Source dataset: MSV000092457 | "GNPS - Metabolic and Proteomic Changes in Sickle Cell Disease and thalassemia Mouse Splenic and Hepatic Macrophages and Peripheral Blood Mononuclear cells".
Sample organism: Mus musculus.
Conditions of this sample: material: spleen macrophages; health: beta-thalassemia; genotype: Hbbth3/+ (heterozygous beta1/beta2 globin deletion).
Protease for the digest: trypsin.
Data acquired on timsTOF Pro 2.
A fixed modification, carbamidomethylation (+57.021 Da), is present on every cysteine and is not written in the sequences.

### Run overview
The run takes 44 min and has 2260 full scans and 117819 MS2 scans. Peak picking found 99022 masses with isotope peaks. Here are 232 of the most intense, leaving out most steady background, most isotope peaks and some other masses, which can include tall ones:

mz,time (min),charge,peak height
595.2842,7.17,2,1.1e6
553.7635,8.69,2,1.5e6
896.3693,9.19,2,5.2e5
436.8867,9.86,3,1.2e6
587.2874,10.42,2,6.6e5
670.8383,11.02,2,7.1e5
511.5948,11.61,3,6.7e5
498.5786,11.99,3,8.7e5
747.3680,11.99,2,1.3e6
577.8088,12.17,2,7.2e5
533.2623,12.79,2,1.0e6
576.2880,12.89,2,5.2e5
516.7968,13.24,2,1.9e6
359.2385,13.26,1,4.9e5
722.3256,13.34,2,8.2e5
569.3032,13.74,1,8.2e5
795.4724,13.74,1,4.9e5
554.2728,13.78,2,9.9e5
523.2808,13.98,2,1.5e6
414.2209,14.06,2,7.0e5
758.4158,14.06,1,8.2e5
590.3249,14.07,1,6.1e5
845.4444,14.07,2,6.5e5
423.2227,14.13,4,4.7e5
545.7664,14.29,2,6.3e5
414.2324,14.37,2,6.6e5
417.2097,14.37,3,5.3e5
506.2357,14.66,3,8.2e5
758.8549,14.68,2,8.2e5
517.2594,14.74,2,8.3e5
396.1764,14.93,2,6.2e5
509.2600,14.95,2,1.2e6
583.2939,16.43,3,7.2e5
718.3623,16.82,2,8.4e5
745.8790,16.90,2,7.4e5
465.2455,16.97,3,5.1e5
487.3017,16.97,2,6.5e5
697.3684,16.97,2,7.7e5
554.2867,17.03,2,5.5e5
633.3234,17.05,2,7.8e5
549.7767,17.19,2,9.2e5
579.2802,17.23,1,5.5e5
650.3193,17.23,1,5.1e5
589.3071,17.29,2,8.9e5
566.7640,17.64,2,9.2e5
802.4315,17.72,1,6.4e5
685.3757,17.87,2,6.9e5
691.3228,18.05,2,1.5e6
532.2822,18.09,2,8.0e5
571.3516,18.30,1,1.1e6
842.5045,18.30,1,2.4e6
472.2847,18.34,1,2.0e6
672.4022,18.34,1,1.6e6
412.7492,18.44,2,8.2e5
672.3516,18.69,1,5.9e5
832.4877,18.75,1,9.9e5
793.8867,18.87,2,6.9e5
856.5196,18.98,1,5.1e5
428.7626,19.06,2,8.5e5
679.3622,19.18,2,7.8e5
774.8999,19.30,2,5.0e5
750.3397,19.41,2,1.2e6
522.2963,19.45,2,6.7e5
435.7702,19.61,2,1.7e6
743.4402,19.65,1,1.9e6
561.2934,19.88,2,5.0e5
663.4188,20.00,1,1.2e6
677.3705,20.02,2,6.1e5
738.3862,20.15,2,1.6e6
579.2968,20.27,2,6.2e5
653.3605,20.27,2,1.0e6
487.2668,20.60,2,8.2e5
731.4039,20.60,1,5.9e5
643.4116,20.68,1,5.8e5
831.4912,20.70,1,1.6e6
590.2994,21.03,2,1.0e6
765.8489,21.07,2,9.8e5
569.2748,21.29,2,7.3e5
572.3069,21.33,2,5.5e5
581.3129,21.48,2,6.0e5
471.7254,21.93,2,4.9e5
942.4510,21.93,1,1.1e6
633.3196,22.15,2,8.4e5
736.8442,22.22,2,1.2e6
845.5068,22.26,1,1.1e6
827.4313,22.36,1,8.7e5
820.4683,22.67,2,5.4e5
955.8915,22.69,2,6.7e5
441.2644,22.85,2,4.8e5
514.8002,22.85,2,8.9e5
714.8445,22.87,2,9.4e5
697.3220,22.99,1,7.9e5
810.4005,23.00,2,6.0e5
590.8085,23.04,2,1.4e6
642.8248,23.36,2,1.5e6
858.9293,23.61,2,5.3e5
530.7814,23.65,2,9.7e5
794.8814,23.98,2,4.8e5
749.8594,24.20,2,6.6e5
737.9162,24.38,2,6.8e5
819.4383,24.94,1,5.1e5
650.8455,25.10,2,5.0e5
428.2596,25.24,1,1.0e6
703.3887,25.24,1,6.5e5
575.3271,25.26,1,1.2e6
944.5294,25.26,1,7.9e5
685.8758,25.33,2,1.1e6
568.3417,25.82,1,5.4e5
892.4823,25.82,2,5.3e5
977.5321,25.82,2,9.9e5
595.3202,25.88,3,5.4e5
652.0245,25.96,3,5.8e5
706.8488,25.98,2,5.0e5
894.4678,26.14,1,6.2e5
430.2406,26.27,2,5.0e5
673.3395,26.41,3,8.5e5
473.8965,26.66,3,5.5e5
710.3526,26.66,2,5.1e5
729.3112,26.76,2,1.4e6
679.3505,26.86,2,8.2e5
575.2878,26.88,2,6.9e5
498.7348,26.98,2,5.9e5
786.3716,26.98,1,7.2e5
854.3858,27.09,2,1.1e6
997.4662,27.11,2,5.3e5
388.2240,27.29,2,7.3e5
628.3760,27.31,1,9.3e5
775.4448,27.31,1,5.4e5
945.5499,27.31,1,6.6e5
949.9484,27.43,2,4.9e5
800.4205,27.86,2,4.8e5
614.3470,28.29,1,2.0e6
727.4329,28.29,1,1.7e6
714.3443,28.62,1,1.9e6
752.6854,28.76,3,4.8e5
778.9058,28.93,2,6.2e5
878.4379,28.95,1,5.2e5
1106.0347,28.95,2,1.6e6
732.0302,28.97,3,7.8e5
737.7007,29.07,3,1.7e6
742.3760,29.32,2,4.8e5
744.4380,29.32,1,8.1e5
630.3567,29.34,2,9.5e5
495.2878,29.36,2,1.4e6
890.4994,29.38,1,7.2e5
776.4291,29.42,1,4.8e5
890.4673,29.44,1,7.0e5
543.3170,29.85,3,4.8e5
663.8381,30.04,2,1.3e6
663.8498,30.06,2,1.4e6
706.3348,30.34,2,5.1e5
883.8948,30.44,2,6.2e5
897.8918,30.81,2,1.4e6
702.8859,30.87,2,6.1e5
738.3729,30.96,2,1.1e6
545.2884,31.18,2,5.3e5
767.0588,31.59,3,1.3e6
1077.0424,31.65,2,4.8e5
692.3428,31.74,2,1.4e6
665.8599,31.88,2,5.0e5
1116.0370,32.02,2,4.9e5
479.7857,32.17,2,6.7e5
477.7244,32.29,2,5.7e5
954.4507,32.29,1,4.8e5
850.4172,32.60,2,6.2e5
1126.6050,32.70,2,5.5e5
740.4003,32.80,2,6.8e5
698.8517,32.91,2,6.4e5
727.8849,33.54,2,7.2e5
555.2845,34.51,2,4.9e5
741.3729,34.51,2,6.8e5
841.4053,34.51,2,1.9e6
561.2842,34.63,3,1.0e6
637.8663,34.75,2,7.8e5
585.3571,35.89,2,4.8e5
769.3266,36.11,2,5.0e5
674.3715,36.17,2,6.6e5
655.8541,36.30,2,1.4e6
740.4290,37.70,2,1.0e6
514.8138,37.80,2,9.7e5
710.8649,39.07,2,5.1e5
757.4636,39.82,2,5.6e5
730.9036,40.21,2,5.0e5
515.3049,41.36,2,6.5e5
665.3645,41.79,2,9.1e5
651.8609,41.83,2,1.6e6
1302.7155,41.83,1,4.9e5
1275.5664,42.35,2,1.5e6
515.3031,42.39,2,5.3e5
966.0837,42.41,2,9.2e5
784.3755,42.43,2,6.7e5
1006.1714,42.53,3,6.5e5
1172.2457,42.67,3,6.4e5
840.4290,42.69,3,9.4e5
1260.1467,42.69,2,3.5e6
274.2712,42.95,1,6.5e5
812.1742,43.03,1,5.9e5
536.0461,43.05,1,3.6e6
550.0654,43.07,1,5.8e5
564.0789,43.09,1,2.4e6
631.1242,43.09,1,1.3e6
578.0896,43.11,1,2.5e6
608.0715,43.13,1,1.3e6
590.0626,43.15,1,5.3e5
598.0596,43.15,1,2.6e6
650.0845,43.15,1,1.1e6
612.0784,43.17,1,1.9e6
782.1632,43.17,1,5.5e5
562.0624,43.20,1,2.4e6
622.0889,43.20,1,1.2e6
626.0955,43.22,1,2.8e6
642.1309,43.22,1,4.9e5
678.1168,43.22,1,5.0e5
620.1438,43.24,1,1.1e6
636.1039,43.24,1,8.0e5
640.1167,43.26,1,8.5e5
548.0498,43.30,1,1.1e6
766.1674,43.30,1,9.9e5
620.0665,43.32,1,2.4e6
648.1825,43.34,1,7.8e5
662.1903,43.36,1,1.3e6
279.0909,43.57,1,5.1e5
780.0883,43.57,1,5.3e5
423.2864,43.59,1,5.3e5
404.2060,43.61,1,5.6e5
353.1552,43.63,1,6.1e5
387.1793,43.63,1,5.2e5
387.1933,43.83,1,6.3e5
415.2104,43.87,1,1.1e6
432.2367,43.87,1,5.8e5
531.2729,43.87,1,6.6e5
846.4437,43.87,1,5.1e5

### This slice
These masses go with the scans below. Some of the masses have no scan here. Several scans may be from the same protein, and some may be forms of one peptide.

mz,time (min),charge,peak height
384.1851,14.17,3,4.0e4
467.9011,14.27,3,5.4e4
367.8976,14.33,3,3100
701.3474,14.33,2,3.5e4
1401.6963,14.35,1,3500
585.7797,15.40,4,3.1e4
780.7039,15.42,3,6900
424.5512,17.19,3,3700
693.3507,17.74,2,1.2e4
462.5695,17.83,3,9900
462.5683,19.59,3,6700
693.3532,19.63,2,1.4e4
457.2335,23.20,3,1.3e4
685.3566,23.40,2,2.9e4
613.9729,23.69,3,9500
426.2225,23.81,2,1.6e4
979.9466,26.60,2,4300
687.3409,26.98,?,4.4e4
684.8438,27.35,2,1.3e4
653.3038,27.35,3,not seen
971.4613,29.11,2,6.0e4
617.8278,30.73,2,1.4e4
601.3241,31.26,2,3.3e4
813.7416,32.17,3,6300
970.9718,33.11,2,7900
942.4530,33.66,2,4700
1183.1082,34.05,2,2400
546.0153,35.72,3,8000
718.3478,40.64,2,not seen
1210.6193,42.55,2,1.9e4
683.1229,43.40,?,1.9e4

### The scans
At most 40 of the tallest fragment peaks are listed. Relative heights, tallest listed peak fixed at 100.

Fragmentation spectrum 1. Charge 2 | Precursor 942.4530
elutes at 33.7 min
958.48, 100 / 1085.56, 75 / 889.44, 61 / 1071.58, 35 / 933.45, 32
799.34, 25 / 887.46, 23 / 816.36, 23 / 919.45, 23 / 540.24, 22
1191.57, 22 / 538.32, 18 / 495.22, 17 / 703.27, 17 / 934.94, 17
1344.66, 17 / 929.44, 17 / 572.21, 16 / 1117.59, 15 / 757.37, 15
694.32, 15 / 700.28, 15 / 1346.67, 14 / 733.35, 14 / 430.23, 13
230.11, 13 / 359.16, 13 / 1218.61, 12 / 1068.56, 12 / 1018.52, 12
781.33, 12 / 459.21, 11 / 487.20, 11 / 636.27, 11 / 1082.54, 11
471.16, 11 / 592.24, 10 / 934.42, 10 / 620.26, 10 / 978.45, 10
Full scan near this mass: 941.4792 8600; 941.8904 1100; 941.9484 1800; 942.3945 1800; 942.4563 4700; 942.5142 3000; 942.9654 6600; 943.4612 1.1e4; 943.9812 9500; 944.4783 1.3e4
Peptide: QTFYCVPVPGESSWVK (probable, 90%)
Annotation:
b2 230.11
b4 540.24
internal TFYC 572.21
b5 700.28
b6-H2O 781.33
b6 799.34
y8 889.44
parent-H2O²⁺ 933.45
y10 1085.56
y12 1344.66

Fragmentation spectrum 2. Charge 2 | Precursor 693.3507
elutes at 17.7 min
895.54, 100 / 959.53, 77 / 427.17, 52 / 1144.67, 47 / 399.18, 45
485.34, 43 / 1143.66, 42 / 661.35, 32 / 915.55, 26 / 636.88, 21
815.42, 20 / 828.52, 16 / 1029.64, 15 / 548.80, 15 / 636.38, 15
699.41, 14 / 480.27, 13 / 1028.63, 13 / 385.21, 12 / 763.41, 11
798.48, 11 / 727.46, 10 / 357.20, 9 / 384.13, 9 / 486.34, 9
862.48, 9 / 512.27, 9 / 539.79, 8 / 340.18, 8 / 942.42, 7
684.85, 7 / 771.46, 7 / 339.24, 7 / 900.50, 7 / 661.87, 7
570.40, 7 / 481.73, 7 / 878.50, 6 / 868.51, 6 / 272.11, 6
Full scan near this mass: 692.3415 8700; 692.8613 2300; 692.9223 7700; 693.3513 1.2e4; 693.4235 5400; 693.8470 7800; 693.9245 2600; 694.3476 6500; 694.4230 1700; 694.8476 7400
Peptide: ASMHPVTAM(ox)LVGR (probable, 90%)
Annotation:
b3-H2O 272.11
a4 399.18
b4 427.17
y9²⁺ 480.27
y10-H2O²⁺ 539.79
y10²⁺ 548.80
parent-CH4SO²⁺ 661.35
parent-NH3²⁺ 684.85
y7-CH4SO 699.41
y7 763.41
y8-CH4SO 798.48
y8 862.48
y9-CH4SO 895.54
b9 942.42
y9 959.53

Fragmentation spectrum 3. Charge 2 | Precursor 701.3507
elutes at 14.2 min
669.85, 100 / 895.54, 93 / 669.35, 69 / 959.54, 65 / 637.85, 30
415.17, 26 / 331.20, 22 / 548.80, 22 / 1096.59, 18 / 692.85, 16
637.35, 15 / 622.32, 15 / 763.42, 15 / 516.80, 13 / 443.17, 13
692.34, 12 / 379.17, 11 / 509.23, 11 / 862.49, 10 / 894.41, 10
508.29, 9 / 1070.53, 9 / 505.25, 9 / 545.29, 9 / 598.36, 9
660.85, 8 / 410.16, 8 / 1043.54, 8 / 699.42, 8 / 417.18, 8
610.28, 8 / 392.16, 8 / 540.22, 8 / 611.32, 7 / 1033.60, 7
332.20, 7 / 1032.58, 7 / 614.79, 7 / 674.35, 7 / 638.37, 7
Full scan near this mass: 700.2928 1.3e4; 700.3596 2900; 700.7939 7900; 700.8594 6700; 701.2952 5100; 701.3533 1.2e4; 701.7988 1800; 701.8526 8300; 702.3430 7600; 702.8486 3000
Compared with scan 2, the neutral mass is about 16.00 Da heavier. Shared peaks include that scan's y7, y8, y9 and y10²⁺. Moved by the same mass: scan 2's b4 to 443.17.
Peptide: ASM(ox)HPVTAM(ox)LVGR (confident, 99%)
Annotation:
b4-CH4SO 379.17
b4 443.17
b5 540.22
y10²⁺ 548.80
y6-CH4SO 598.36
y11²⁺ 622.32
parent-CH4SO²⁺ 669.35
parent-CH4SO²⁺+i 669.85
parent-H2O²⁺ 692.34
parent-H2O²⁺+i 692.85
y7 763.42
y8 862.49
b9-CH4SO 894.41
y9-CH4SO 895.54
y9 959.54
y10 1096.59

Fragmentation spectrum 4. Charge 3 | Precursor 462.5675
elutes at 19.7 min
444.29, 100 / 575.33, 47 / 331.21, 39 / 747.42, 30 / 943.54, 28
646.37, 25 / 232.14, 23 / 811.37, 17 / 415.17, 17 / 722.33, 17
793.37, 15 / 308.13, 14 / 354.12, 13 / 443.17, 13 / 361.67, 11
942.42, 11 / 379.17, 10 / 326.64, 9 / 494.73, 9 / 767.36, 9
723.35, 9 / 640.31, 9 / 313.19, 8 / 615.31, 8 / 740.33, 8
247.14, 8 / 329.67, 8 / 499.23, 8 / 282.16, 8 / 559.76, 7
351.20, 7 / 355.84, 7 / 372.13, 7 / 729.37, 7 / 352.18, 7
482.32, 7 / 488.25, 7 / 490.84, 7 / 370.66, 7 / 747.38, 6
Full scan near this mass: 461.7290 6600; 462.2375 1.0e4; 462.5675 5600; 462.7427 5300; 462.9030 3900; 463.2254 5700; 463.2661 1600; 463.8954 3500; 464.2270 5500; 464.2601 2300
Against scan 3, this peptide measures about 16.01 Da lighter. Shared peaks include that scan's b4. Moved by the same mass: that scan's y7 to 747.42, y9 to 943.54.
Peptide: ASM(ox)HPVTAMLVGR (confident, 99%)
Annotation:
y2 232.14
y3 331.21
internal SM(ox)H-H2O 354.12
b7-H2O²⁺ 361.67
internal SM(ox)H 372.13
a4 415.17
b4 443.17
y4 444.29
y5 575.33
y6 646.37
b7-H2O 722.33
b7 740.33
b8-CH4SO 747.38
y7 747.42
b8-H2O 793.37
b8 811.37
b9 942.42
y9 943.54

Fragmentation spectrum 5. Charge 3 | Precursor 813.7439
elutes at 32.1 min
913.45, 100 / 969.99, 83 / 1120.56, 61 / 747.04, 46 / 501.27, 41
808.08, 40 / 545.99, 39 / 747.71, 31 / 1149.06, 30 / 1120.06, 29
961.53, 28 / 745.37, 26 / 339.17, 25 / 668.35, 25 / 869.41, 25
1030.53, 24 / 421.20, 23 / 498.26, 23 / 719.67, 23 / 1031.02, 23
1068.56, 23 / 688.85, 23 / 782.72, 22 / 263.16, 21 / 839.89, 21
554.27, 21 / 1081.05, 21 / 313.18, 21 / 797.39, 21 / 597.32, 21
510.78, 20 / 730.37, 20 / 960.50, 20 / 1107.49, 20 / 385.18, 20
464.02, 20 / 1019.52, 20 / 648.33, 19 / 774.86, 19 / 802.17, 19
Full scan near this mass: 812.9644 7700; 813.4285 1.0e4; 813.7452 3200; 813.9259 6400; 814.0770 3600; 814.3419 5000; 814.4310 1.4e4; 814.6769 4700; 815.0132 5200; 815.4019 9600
Peptide: unassigned

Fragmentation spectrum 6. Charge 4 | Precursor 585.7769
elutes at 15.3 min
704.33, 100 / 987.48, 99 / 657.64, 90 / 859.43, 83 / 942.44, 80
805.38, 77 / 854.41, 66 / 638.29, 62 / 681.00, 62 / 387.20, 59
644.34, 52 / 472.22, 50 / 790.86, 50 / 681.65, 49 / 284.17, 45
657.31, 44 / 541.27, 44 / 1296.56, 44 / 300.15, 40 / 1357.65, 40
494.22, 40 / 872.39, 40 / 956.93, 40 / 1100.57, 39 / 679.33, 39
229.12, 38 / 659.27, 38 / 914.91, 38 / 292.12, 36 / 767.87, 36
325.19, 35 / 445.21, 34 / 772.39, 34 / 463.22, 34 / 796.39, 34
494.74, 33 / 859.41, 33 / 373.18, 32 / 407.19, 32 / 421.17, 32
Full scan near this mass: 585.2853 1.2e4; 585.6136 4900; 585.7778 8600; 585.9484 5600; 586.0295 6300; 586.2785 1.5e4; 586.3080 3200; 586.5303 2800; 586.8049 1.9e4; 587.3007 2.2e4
Peptide: DLAAFDKSHDQAVHTYQEHK (probable, 90%)
Annotation:
b2 229.12
y2 284.17
b3 300.15
internal YQE 421.17
y7-NH3²⁺ 463.22
y4 541.27
y16³⁺ 657.31
y16³⁺+i 657.64
y17³⁺ 681.00
y5 704.33
y6 805.38
y14²⁺ 854.41
y7 942.44
Probably mixed in: YGISSM(ox)IQSQEKPDR (3+), giving y3 387.20, y6 772.39, y7 859.43, y8 987.48, y9 1100.57

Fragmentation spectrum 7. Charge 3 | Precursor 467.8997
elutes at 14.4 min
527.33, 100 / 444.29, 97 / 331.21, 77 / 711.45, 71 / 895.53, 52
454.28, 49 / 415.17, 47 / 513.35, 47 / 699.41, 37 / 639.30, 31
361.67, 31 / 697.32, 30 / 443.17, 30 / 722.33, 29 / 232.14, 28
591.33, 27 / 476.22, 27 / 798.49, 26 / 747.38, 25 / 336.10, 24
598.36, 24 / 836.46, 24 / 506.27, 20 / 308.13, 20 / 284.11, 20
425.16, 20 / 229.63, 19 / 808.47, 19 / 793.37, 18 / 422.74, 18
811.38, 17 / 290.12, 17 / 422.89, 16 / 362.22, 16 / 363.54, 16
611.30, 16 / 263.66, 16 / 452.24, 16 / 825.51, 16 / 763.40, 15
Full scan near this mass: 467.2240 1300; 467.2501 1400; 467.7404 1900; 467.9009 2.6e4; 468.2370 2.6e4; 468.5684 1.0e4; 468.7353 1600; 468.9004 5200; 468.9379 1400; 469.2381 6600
Against scan 4, the neutral mass is about 16.00 Da heavier. Recurring here: scan 4's b4, b8, y2, y3 and y4. Shifted by that mass: that scan's y5 to 591.33, y7 to 763.40.
Peptide: ASM(ox)HPVTAM(ox)LVGR (confident, 99%)
Annotation:
y2 232.14
y3 331.21
b7-H2O²⁺ 361.67
a4 415.17
y8-H2O²⁺ 422.74
b4-H2O 425.16
b4 443.17
y4 444.29
b5-CH4SO 476.22
y5-CH4SO 527.33
y5 591.33
y6-CH4SO 598.36
a6 611.30
b6 639.30
y7-CH4SO 699.41
b7-H2O 722.33
b8-CH4SO 747.38
y7 763.40
b8-H2O 793.37
b8 811.38
y9-CH4SO 895.53

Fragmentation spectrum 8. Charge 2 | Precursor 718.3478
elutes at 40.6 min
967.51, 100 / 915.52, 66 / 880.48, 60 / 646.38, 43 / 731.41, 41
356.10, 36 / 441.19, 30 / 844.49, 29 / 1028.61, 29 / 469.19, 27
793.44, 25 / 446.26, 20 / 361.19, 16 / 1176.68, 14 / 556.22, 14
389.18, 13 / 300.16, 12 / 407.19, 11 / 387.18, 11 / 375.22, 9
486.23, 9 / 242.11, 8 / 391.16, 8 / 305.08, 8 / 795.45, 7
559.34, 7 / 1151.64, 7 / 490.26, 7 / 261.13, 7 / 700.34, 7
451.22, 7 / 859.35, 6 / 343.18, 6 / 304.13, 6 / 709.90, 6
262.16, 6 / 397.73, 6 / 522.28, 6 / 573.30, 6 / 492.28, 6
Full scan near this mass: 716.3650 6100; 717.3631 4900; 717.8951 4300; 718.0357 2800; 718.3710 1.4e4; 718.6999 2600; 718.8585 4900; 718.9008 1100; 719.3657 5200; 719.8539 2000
Peptide: (pyro)-EEDLSSFSIADLK (likely, 75%)
Annotation:
internal IAD 300.16
b3 356.10
y3 375.22
a4 441.19
y4 446.26
b4 469.19
b5 556.22
y5 559.34
y6 646.38
y7 793.44
b8-H2O 859.35
y8 880.48
y9 967.51

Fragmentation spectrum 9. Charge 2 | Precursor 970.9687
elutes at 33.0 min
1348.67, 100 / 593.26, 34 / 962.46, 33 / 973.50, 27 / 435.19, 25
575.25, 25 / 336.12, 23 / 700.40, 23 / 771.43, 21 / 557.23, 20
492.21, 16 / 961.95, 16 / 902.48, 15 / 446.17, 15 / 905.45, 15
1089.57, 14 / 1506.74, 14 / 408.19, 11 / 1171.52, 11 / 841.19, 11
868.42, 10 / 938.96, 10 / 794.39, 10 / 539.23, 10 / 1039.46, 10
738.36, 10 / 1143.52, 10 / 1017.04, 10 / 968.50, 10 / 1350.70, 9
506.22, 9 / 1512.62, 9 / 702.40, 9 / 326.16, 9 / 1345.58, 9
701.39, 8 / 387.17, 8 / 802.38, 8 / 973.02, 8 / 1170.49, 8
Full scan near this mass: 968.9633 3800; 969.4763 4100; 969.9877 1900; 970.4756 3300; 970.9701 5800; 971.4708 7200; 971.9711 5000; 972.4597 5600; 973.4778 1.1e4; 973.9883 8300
Peptide: STM(ox)VGTPYWMAPEVVTR (probable, 90%)
Annotation:
b3 336.12
b4 435.19
b5 492.21
b6-H2O 575.25
b6 593.26
y6 700.40
y7 771.43
y14-H2O²⁺ 794.39
y15-NH3²⁺ 868.42
y8 902.48
parent-H2O²⁺ 961.95
parent-NH3²⁺ 962.46
b9 1039.46
b10 1170.49
y11 1348.67
y13 1506.74

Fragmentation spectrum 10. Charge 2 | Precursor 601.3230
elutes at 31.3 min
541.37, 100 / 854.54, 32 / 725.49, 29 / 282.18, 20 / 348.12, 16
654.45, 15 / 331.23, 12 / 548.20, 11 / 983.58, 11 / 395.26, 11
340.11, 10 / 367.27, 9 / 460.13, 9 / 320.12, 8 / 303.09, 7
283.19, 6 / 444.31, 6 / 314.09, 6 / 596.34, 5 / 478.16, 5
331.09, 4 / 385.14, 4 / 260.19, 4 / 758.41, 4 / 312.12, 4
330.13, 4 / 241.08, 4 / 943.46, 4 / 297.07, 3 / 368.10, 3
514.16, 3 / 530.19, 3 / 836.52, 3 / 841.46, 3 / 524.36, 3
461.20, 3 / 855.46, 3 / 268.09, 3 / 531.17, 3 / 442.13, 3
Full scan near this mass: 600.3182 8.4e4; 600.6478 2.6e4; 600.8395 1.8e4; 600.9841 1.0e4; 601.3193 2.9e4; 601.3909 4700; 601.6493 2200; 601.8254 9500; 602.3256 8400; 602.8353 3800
Peptide: W(diox)EEAIPLALK (probable, 90%)
Annotation:
y2 260.19
internal AIP 282.18
internal EEA-H2O 312.12
a2 320.12
internal EEA 330.13
y3 331.23
b2 348.12
internal AIPL 395.26
y4 444.31
b4-H2O 530.19
y5 541.37
b4 548.20
y6 654.45
y7 725.49
y8-H2O 836.52
y8 854.54
y9 983.58

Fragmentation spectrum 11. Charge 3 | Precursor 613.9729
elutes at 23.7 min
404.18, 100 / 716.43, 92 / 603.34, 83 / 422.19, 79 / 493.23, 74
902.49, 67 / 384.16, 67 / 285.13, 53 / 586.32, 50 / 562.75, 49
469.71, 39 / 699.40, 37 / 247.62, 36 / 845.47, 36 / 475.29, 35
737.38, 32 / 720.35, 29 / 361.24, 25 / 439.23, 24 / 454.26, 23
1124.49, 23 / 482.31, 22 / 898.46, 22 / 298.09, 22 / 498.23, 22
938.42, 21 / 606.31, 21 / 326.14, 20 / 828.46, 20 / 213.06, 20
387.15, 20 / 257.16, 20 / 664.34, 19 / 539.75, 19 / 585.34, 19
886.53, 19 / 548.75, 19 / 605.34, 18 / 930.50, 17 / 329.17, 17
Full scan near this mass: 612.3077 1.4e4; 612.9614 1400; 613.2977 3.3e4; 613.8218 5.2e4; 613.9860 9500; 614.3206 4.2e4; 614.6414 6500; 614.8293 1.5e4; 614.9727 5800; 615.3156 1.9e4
Peptide: HFHALGGW(diox)GELQNTIK (probable, 90%)
Annotation:
b2 285.13
y3 361.24
b3-H2O 404.18
b3 422.19
b8²⁺ 469.71
y4 475.29
b4 493.23
b9²⁺ 498.23
b10²⁺ 562.75
y5-H2O 585.34
y5-NH3 586.32
y5 603.34
b5 606.31
y6-NH3 699.40
y6 716.43
b7 720.35
y7-NH3 828.46
y7 845.47
y8 902.49
b8 938.42
b10 1124.49

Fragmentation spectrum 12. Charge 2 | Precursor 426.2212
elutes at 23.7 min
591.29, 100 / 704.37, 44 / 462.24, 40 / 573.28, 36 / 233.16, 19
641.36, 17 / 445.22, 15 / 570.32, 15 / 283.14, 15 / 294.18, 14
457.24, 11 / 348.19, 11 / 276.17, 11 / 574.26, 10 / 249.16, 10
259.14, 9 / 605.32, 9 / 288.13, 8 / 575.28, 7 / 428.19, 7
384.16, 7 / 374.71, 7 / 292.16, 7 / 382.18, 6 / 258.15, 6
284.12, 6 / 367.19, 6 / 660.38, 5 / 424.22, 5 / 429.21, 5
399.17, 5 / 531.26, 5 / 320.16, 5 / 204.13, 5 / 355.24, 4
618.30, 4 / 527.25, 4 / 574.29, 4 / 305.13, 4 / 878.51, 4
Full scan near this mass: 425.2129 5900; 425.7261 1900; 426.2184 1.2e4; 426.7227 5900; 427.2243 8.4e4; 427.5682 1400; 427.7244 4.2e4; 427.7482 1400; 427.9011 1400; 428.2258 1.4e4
Peptide: none found

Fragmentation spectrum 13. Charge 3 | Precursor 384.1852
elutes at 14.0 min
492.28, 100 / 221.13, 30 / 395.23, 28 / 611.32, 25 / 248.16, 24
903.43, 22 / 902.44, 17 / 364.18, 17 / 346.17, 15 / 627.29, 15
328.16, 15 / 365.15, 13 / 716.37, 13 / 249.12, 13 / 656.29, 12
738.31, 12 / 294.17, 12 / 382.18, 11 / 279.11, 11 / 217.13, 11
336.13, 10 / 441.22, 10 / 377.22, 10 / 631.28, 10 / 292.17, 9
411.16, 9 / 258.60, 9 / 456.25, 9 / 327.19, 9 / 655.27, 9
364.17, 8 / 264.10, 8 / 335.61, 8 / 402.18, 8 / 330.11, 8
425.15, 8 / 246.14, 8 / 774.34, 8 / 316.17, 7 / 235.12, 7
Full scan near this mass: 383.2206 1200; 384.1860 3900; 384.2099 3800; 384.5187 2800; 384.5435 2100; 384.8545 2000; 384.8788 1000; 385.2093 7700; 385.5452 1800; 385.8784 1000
Peptide: TFGESHPFTK (confident, 99%)
Annotation:
a2 221.13
internal HP 235.12
y2 248.16
b2 249.12
internal PFT 346.17
y3-H2O 377.22
internal HPF 382.18
y3 395.23
internal GESH 411.16
y4 492.28
y5-H2O 611.32
y6 716.37
b7-H2O 738.31
y8 902.44

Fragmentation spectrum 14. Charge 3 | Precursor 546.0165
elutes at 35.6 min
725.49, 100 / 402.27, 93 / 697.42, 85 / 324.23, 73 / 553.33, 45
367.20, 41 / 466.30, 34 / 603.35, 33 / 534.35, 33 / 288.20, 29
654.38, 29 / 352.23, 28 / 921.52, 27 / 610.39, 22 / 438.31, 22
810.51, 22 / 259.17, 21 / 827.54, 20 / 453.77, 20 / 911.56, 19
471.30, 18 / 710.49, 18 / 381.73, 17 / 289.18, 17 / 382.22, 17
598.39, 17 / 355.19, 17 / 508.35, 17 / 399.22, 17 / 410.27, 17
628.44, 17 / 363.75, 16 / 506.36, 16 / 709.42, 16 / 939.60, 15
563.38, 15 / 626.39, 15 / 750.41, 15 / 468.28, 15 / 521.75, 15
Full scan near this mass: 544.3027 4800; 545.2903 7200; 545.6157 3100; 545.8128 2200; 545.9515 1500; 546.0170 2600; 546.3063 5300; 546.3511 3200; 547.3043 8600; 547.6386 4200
Peptide: LAKPLSSLTPLILAAK (likely, 80%); alternatively LAKPLSSLTPLIIAAK (unlikely, 15%)
The sequence fits with Ile and with Leu.
Annotation (first sequence):
y3 289.18
internal PLI 324.23
y4 402.27
b4 410.27
internal PLILA 508.35
b6 610.39
y6 628.44
b7 697.42
y7 725.49
b8 810.51
b9 911.56

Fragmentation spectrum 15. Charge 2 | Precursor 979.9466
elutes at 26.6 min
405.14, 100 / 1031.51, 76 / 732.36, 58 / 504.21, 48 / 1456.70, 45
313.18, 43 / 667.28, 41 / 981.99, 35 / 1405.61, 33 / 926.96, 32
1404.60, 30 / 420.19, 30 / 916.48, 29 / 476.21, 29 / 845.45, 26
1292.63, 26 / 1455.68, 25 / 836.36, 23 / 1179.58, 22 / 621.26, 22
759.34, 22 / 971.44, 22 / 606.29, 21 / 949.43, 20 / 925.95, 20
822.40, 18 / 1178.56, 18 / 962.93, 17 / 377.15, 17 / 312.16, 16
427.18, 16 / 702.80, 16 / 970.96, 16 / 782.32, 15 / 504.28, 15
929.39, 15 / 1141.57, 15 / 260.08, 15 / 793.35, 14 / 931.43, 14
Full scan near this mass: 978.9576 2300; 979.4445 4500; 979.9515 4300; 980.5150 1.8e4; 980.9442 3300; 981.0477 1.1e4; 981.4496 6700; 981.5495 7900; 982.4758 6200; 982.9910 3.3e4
Peptide: M(ox)QEVYNFN(deam)AINNSEIR (confident, 99%)
Annotation:
a3 377.15
b3 405.14
a4 476.21
b4 504.21
y4 504.28
b5 667.28
y6 732.36
y7 845.45
y8 916.48
parent-NH3²⁺ 971.44
y9 1031.51
y11 1292.63
y12 1455.68

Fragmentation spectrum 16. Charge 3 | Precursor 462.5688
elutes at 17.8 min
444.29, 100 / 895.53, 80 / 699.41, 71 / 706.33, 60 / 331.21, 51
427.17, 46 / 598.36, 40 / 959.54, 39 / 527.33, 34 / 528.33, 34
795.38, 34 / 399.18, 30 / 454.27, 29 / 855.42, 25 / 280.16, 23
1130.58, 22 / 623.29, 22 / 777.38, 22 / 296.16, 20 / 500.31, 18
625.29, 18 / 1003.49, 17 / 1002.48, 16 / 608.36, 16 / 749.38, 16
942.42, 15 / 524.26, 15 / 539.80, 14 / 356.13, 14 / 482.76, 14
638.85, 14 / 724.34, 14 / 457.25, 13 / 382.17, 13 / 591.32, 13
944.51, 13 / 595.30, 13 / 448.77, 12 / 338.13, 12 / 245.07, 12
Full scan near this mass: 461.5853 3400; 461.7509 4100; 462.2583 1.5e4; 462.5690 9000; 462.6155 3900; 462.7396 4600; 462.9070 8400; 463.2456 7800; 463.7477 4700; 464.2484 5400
Same neutral mass as scan 2, at another charge and at about the same time. Recurring here: that scan's b4, b9 and y9.
Peptide: ASMHPVTAM(ox)LVGR (confident, 99%)
Annotation:
y5²⁺ 296.16
y3 331.21
a4 399.18
b4 427.17
y4 444.29
y10-H2O²⁺ 539.80
y5 591.32
a6 595.30
y6-CH4SO 598.36
b6 623.29
y7-CH4SO 699.41
b7-H2O 706.33
b7 724.34
b8-H2O 777.38
b8 795.38
y9-CH4SO 895.53
b9 942.42
y9 959.54

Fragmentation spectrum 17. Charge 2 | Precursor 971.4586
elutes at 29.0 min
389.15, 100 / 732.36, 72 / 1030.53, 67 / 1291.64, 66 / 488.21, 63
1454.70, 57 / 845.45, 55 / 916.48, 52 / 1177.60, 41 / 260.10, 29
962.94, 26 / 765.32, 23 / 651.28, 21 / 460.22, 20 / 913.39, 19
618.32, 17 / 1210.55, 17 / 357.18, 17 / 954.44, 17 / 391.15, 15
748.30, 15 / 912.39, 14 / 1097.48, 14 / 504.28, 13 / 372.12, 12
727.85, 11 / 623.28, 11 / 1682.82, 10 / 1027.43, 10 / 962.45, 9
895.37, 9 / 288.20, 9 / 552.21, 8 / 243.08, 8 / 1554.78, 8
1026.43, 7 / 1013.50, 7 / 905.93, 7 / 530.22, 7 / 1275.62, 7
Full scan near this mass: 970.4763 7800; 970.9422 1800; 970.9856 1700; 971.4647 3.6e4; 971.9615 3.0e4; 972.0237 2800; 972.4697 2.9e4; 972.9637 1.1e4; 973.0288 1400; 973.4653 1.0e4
Against scan 15, this peptide measures about 16.98 Da lighter. Shared peaks include that scan's y4, y6, y7 and y8.
Peptide: MQEVYNFNAINNSEIR (confident, 99%)
Annotation:
b2-NH3 243.08
b2 260.10
y2 288.20
internal QEV 357.18
b3-NH3 372.12
b3 389.15
a4 460.22
b4 488.21
y4 504.28
y5 618.32
a5 623.28
b5 651.28
y12²⁺ 727.85
y6 732.36
b6-NH3 748.30
b6 765.32
y7 845.45
b7-NH3 895.37
y15²⁺ 905.93
b7 912.39
y8 916.48
parent-H2O²⁺ 962.45
parent-NH3²⁺ 962.94
y9-NH3 1013.50
b8 1026.43
y9 1030.53
b9 1097.48
y10 1177.60
b10 1210.55
y11 1291.64
y12 1454.70
y14 1682.82

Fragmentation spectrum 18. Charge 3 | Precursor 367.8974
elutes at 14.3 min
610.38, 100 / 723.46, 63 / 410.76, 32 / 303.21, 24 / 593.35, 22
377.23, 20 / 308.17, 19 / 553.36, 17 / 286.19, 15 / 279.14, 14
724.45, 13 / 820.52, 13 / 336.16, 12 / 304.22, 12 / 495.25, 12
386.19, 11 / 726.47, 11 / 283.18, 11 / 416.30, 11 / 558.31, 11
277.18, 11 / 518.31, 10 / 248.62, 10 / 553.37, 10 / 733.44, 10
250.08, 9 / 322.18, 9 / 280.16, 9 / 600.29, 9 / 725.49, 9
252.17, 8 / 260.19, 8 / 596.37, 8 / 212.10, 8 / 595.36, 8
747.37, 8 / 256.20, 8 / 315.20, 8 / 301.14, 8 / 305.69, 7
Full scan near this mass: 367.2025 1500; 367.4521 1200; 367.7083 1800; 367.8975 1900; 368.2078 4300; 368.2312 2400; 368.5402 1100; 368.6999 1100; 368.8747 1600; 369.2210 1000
Peptide: APLPLGHIKR (confident, 99%)
Annotation:
y4²⁺ 277.18
y2-NH3 286.19
y2 303.21
y5²⁺ 305.69
y7²⁺ 410.76
y3 416.30
internal PLGHI 518.31
y4 553.36
y5-NH3 593.35
y5 610.38
y6 723.46
y7 820.52

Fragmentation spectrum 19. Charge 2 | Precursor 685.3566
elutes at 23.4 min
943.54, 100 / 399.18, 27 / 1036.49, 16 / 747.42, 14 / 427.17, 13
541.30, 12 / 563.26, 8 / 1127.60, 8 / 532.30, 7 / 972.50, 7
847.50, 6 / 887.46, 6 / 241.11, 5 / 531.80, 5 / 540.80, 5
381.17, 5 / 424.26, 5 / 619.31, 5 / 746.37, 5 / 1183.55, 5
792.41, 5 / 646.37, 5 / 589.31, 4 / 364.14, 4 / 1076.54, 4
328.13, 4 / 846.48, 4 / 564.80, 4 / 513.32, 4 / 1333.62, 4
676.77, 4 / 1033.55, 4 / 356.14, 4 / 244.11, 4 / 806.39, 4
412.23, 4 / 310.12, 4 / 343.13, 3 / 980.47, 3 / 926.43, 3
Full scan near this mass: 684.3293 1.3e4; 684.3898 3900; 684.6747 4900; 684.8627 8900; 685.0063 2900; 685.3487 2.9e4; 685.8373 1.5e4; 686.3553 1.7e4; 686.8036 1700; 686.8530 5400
Relative to scan 4, the neutral mass is about 15.98 Da lighter. Shared peaks include scan 4's y6, y7 and y9. Moved by the same mass: that scan's b9 to 926.43.
Peptide: ASMHPVTAMLVGR (confident, 99%)
Annotation:
internal SMH 356.14
a4 399.18
b4 427.17
y10-H2O²⁺ 531.80
y10²⁺ 540.80
y6 646.37
y7 747.42
y8 846.48
b9 926.43
y9 943.54

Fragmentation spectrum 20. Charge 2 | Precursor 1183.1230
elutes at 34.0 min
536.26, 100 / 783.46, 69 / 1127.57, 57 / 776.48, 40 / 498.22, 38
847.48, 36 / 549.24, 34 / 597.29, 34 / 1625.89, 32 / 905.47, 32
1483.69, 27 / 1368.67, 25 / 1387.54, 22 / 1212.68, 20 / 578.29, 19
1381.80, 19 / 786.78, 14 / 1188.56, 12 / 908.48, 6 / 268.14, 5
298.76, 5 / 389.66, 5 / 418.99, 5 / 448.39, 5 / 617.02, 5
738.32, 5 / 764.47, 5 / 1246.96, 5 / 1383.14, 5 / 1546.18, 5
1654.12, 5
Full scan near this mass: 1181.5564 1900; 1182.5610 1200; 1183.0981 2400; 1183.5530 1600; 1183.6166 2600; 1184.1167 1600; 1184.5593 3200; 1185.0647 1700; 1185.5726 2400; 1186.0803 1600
Peptide: LVVDLKDVDPDVAYSSIPYEK (possible, 60%)
Annotation:
b7 783.46
y12 1368.67
y13 1483.69

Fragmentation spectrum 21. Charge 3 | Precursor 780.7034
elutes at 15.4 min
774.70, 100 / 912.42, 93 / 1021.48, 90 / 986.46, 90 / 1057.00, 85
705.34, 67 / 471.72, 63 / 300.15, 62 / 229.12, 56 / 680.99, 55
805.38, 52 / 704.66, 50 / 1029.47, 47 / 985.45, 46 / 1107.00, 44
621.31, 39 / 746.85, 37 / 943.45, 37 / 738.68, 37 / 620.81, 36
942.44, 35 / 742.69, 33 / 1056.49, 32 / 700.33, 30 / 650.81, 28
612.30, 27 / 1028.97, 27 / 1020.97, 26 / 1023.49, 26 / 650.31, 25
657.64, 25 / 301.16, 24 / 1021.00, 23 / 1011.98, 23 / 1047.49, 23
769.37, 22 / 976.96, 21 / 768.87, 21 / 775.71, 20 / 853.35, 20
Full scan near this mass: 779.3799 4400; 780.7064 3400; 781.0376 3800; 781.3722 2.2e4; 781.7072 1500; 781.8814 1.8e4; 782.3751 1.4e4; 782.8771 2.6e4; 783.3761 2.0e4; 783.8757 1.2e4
The same neutral mass as scan 6, at another charge and at about the same time. Recurring here: scan 6's b2, b3, y6 and y7.
Peptide: DLAAFDKSHDQAVHTYQEHK (probable, 90%)
Annotation:
b2 229.12
b3 300.15
y7²⁺ 471.72
y10-NH3²⁺ 612.30
y10²⁺ 620.81
y10²⁺+i 621.31
b12²⁺ 650.31
b12²⁺+i 650.81
y18³⁺ 704.66
y12²⁺ 746.85
parent-H2O³⁺ 774.70
y6 805.38
y7 942.44
y16-NH3²⁺ 976.96
b9 985.45
y17-H2O²⁺ 1011.98
y17²⁺ 1020.97
y8-H2O 1023.49
b18²⁺ 1028.97
b18²⁺+i 1029.47
y18-H2O²⁺ 1047.49
y18²⁺ 1056.49

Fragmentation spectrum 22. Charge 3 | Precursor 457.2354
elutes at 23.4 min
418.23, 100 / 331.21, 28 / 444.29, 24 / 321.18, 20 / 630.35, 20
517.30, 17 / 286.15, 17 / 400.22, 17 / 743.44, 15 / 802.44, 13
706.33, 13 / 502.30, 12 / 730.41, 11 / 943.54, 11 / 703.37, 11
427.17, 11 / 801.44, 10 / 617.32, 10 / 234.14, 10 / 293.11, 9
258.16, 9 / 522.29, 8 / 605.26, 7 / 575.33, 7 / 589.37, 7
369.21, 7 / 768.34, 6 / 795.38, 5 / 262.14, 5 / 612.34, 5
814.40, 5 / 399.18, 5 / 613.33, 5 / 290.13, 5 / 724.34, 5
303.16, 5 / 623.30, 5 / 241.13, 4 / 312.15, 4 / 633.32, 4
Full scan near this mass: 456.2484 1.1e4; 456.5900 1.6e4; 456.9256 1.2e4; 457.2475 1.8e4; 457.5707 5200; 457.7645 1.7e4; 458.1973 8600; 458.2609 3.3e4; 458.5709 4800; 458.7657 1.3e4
Against scan 4, this peptide measures about 16.00 Da lighter. Shared peaks include scan 4's y3, y4, y5 and y9. Moved by the same mass: scan 4's b4 to 427.17, b7 to 724.34, b8 to 795.38.
Peptide: ASMHPVTAMLVGR (confident, 99%)
Annotation:
b6²⁺ 312.15
y3 331.21
internal PVTA 369.21
a4 399.18
b4 427.17
y4 444.29
y5 575.33
b6 623.30
b7-H2O 706.33
b7 724.34
b8 795.38
y9 943.54

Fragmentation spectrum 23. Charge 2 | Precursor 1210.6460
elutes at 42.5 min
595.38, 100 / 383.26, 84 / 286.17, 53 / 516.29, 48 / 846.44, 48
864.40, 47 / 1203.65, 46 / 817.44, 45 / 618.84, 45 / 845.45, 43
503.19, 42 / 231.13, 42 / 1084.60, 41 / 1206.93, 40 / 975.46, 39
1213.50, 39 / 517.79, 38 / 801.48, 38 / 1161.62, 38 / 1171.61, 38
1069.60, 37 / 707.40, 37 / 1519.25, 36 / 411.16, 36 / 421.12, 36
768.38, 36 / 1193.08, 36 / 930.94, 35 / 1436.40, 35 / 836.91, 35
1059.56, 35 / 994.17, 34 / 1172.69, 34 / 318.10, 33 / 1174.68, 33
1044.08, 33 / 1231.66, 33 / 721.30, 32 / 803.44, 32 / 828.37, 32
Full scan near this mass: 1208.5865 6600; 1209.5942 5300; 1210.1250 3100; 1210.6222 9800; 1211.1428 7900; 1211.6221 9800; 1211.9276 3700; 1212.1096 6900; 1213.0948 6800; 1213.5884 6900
Peptide: VVSPVLSGGYVLGGGAICMELLTK (possible, 50%)
Annotation:
y2-NH3 231.13
b3 286.17
b6 595.38
y21-NH3²⁺ 1059.56

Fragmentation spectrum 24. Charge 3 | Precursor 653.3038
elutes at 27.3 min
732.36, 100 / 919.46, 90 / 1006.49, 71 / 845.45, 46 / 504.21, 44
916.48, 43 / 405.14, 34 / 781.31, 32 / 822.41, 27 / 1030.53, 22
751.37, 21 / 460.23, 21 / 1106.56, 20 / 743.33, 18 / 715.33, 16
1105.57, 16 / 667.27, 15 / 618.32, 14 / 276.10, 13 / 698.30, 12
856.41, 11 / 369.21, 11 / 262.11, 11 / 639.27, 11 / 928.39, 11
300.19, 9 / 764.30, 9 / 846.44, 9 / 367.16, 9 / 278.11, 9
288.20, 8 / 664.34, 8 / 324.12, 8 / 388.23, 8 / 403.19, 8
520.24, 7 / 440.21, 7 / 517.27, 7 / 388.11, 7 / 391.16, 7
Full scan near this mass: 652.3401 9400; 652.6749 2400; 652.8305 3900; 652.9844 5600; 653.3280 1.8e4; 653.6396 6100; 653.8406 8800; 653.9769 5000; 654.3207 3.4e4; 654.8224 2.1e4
Relative to scan 15, this peptide measures about 0.99 Da lighter. Shared peaks include scan 15's b3, b4, b5, y6, y7 and y8. Shifted by that mass: that scan's y9 to 1030.53.
Peptide: M(ox)QEVYNFNAINNSEIR (confident, 99%)
Annotation:
b2 276.10
y2 288.20
b3-NH3 388.11
b3 405.14
b4-CH4SO 440.21
b4 504.21
internal QEVY 520.24
y5 618.32
b5 667.27
y6-NH3 715.33
y6 732.36
b6-NH3 764.30
b6 781.31
y7 845.45
y8 916.48
b7 928.39
y9 1030.53

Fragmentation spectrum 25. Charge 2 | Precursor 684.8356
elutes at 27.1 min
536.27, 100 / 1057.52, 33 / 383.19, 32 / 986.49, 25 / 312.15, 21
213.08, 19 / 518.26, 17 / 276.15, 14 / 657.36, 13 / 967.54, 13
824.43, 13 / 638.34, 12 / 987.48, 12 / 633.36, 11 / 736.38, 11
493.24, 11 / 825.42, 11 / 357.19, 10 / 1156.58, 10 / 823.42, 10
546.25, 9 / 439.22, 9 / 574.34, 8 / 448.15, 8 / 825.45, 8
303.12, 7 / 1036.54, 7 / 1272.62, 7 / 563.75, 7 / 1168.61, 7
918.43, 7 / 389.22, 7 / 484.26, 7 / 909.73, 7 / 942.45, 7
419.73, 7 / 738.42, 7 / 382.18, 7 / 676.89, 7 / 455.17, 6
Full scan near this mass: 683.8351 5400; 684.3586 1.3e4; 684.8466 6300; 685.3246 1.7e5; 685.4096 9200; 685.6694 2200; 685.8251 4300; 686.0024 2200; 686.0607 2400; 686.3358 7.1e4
Peptide: PDVAYSSIPYEK (confident, 99%)
Annotation:
b2 213.08
y2 276.15
b3 312.15
b4 383.19
y3 439.22
y4-H2O 518.26
y4 536.27
b5 546.25
y6 736.38
y7 823.42
y8 986.49
y9 1057.52
y10 1156.58

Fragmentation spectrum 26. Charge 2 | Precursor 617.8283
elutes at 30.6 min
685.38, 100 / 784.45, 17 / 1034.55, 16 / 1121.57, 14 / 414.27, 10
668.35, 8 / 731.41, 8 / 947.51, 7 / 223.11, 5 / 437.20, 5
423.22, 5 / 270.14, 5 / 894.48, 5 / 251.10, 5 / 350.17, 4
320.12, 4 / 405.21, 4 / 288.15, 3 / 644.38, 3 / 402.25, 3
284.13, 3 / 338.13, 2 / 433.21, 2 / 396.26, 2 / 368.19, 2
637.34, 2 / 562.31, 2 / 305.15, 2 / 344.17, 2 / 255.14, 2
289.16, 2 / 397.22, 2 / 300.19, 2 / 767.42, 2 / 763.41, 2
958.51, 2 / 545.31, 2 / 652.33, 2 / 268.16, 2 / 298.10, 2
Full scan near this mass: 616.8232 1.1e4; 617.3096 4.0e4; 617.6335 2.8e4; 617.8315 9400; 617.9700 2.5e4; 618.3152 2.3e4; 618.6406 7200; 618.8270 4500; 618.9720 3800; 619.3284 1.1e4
Peptide: ISSYVPWINR (confident, 99%)
Annotation:
b3-H2O 270.14
b3 288.15
y2 289.16
y3 402.25
b4-H2O 433.21
internal SSYV 437.20
y5-NH3 668.35
y5 685.38
y6-NH3 767.42
y6 784.45
y7 947.51
y8 1034.55
y9 1121.57

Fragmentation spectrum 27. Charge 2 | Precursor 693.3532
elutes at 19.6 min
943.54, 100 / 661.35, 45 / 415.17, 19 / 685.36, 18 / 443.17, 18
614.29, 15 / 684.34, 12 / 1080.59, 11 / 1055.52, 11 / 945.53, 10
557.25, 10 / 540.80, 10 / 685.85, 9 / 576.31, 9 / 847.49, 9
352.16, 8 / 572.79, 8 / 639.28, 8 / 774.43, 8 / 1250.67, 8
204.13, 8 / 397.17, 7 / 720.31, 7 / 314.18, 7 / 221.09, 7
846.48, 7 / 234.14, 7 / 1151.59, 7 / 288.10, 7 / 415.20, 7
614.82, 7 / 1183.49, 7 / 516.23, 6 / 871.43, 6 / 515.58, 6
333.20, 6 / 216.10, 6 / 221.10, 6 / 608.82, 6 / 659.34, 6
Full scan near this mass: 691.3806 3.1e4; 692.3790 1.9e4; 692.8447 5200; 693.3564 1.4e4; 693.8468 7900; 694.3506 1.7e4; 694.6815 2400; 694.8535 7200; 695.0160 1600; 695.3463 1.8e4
Compared with scan 3, the neutral mass is about 15.99 Da lighter. The peaks in common include scan 3's b4. Moved by the same mass, divided by the ion's charge: that scan's y8 to 846.48, y9 to 943.54, y10 to 1080.59, y10²⁺ to 540.80.
Peptide: ASM(ox)HPVTAMLVGR (probable, 90%)
Annotation:
b3-H2O 288.10
y3-NH3 314.18
a4 415.17
b4 443.17
y10²⁺ 540.80
b6 639.28
parent-CH4SO²⁺ 661.35
parent-H2O²⁺ 684.34
y8 846.48
y9 943.54
b10 1055.52
y10 1080.59

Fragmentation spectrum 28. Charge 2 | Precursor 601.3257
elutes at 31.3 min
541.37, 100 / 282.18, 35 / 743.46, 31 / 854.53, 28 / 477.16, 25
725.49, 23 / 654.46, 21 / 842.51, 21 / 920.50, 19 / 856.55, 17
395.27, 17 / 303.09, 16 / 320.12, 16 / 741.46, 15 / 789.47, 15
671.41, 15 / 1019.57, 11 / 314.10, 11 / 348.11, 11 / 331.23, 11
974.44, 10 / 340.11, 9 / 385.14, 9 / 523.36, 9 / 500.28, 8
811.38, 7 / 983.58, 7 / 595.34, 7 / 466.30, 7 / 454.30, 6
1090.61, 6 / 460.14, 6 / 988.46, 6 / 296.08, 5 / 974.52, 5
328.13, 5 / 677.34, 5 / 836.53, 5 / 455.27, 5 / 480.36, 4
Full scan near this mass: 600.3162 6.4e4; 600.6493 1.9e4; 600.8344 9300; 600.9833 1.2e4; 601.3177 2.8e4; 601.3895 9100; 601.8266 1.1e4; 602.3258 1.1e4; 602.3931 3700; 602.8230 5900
Same precursor as scan 10 and at about the same time. The peaks in common include that scan's y5, y6, y7, y8 and y9.
Peptide: W(diox)EEAIPLALK (probable, 90%)
Annotation:
internal AIP 282.18
internal AIPL 395.27
b3 477.16
y5 541.37
y6 654.46
y7 725.49
y8-H2O 836.53
y8 854.53
y9 983.58

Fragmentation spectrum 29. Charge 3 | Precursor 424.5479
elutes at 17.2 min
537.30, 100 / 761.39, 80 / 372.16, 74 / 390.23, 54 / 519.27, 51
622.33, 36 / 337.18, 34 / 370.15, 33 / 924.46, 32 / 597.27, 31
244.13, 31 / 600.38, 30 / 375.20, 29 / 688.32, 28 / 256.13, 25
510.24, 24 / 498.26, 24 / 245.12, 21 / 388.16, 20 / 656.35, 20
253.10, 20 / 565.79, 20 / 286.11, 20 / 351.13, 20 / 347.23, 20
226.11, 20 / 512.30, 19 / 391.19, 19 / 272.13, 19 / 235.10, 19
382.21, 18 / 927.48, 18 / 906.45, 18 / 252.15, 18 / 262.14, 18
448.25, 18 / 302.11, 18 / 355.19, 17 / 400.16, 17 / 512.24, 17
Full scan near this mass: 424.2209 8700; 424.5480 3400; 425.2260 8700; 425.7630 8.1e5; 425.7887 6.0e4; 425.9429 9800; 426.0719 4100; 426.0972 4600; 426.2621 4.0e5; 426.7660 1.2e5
Peptide: SFLYSHFKDK (confident, 99%)
Annotation:
b2 235.10
y2-H2O 244.13
y2-NH3 245.12
y2 262.14
internal SHF 372.16
internal YSH 388.16
y3 390.23
y8²⁺ 519.27
y4 537.30
y5-H2O 656.35
y6 761.39
y7-H2O 906.45
y7 924.46

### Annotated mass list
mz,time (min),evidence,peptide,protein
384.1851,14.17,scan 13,TFGESHPFTK,Lta4h
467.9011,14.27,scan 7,ASM(ox)HPVTAM(ox)LVGR,Lta4h
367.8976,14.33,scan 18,APLPLGHIKR,Lta4h
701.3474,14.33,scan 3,ASM(ox)HPVTAM(ox)LVGR,Lta4h
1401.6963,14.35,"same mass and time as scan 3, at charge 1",ASM(ox)HPVTAM(ox)LVGR,Lta4h
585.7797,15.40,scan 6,DLAAFDKSHDQAVHTYQEHK,Lta4h
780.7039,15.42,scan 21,DLAAFDKSHDQAVHTYQEHK,Lta4h
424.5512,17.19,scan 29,SFLYSHFKDK,Lta4h
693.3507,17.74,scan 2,ASMHPVTAM(ox)LVGR,Lta4h
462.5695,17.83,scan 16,ASMHPVTAM(ox)LVGR,Lta4h
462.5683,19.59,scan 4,ASM(ox)HPVTAMLVGR,Lta4h
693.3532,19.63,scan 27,ASM(ox)HPVTAMLVGR,Lta4h
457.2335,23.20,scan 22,ASMHPVTAMLVGR,Lta4h
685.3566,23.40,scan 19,ASMHPVTAMLVGR,Lta4h
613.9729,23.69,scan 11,HFHALGGW(diox)GELQNTIK,Lta4h
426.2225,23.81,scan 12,not assigned,-
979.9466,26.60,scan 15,M(ox)QEVYNFN(deam)AINNSEIR,Lta4h
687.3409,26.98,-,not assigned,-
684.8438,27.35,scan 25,PDVAYSSIPYEK,Lta4h
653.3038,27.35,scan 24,M(ox)QEVYNFNAINNSEIR,Lta4h
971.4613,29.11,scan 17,MQEVYNFNAINNSEIR,Lta4h
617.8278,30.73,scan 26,ISSYVPWINR,Mcpt4
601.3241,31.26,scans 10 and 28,W(diox)EEAIPLALK,Lta4h
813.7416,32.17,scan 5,not assigned,-
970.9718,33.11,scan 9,STM(ox)VGTPYWMAPEVVTR,Pak2 (or a close relative)
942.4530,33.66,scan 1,QTFYCVPVPGESSWVK,Mcmbp
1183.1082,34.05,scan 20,LVVDLKDVDPDVAYSSIPYEK (uncertain),"Lta4h, if the peptide is right"
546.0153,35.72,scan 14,LAKPLSSLTPLILAAK (I or L uncertain),Pak2 (or a close relative)
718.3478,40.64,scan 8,(pyro)-EEDLSSFSIADLK (uncertain),"Lta4h, if the peptide is right"
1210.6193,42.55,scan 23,VVSPVLSGGYVLGGGAICMELLTK (only a guess),"Ube2q1, if the peptide is right"
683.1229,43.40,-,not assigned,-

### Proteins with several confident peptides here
- Scans 2, 3, 4, 6, 7, 10, 11, 13, 15, 16, 17, 18, 19, 21, 22, 24, 25, 27, 28 and 29: 9 peptides of Leukotriene A-4 hydrolase (Lta4h, P24527). These scans cover residues 340-365, 375-386, 427-436, 511-536, 548-557 and 574-606 of its 611 residues. Scans 8 and 20 may belong here too.
- Scans 9 and 14: 2 peptides of Serine/threonine-protein kinase PAK 2 (Pak2, Q8CIN4). These scans cover residues 401-417 and 502-517 of its 524 residues. Each could also come from a close relative.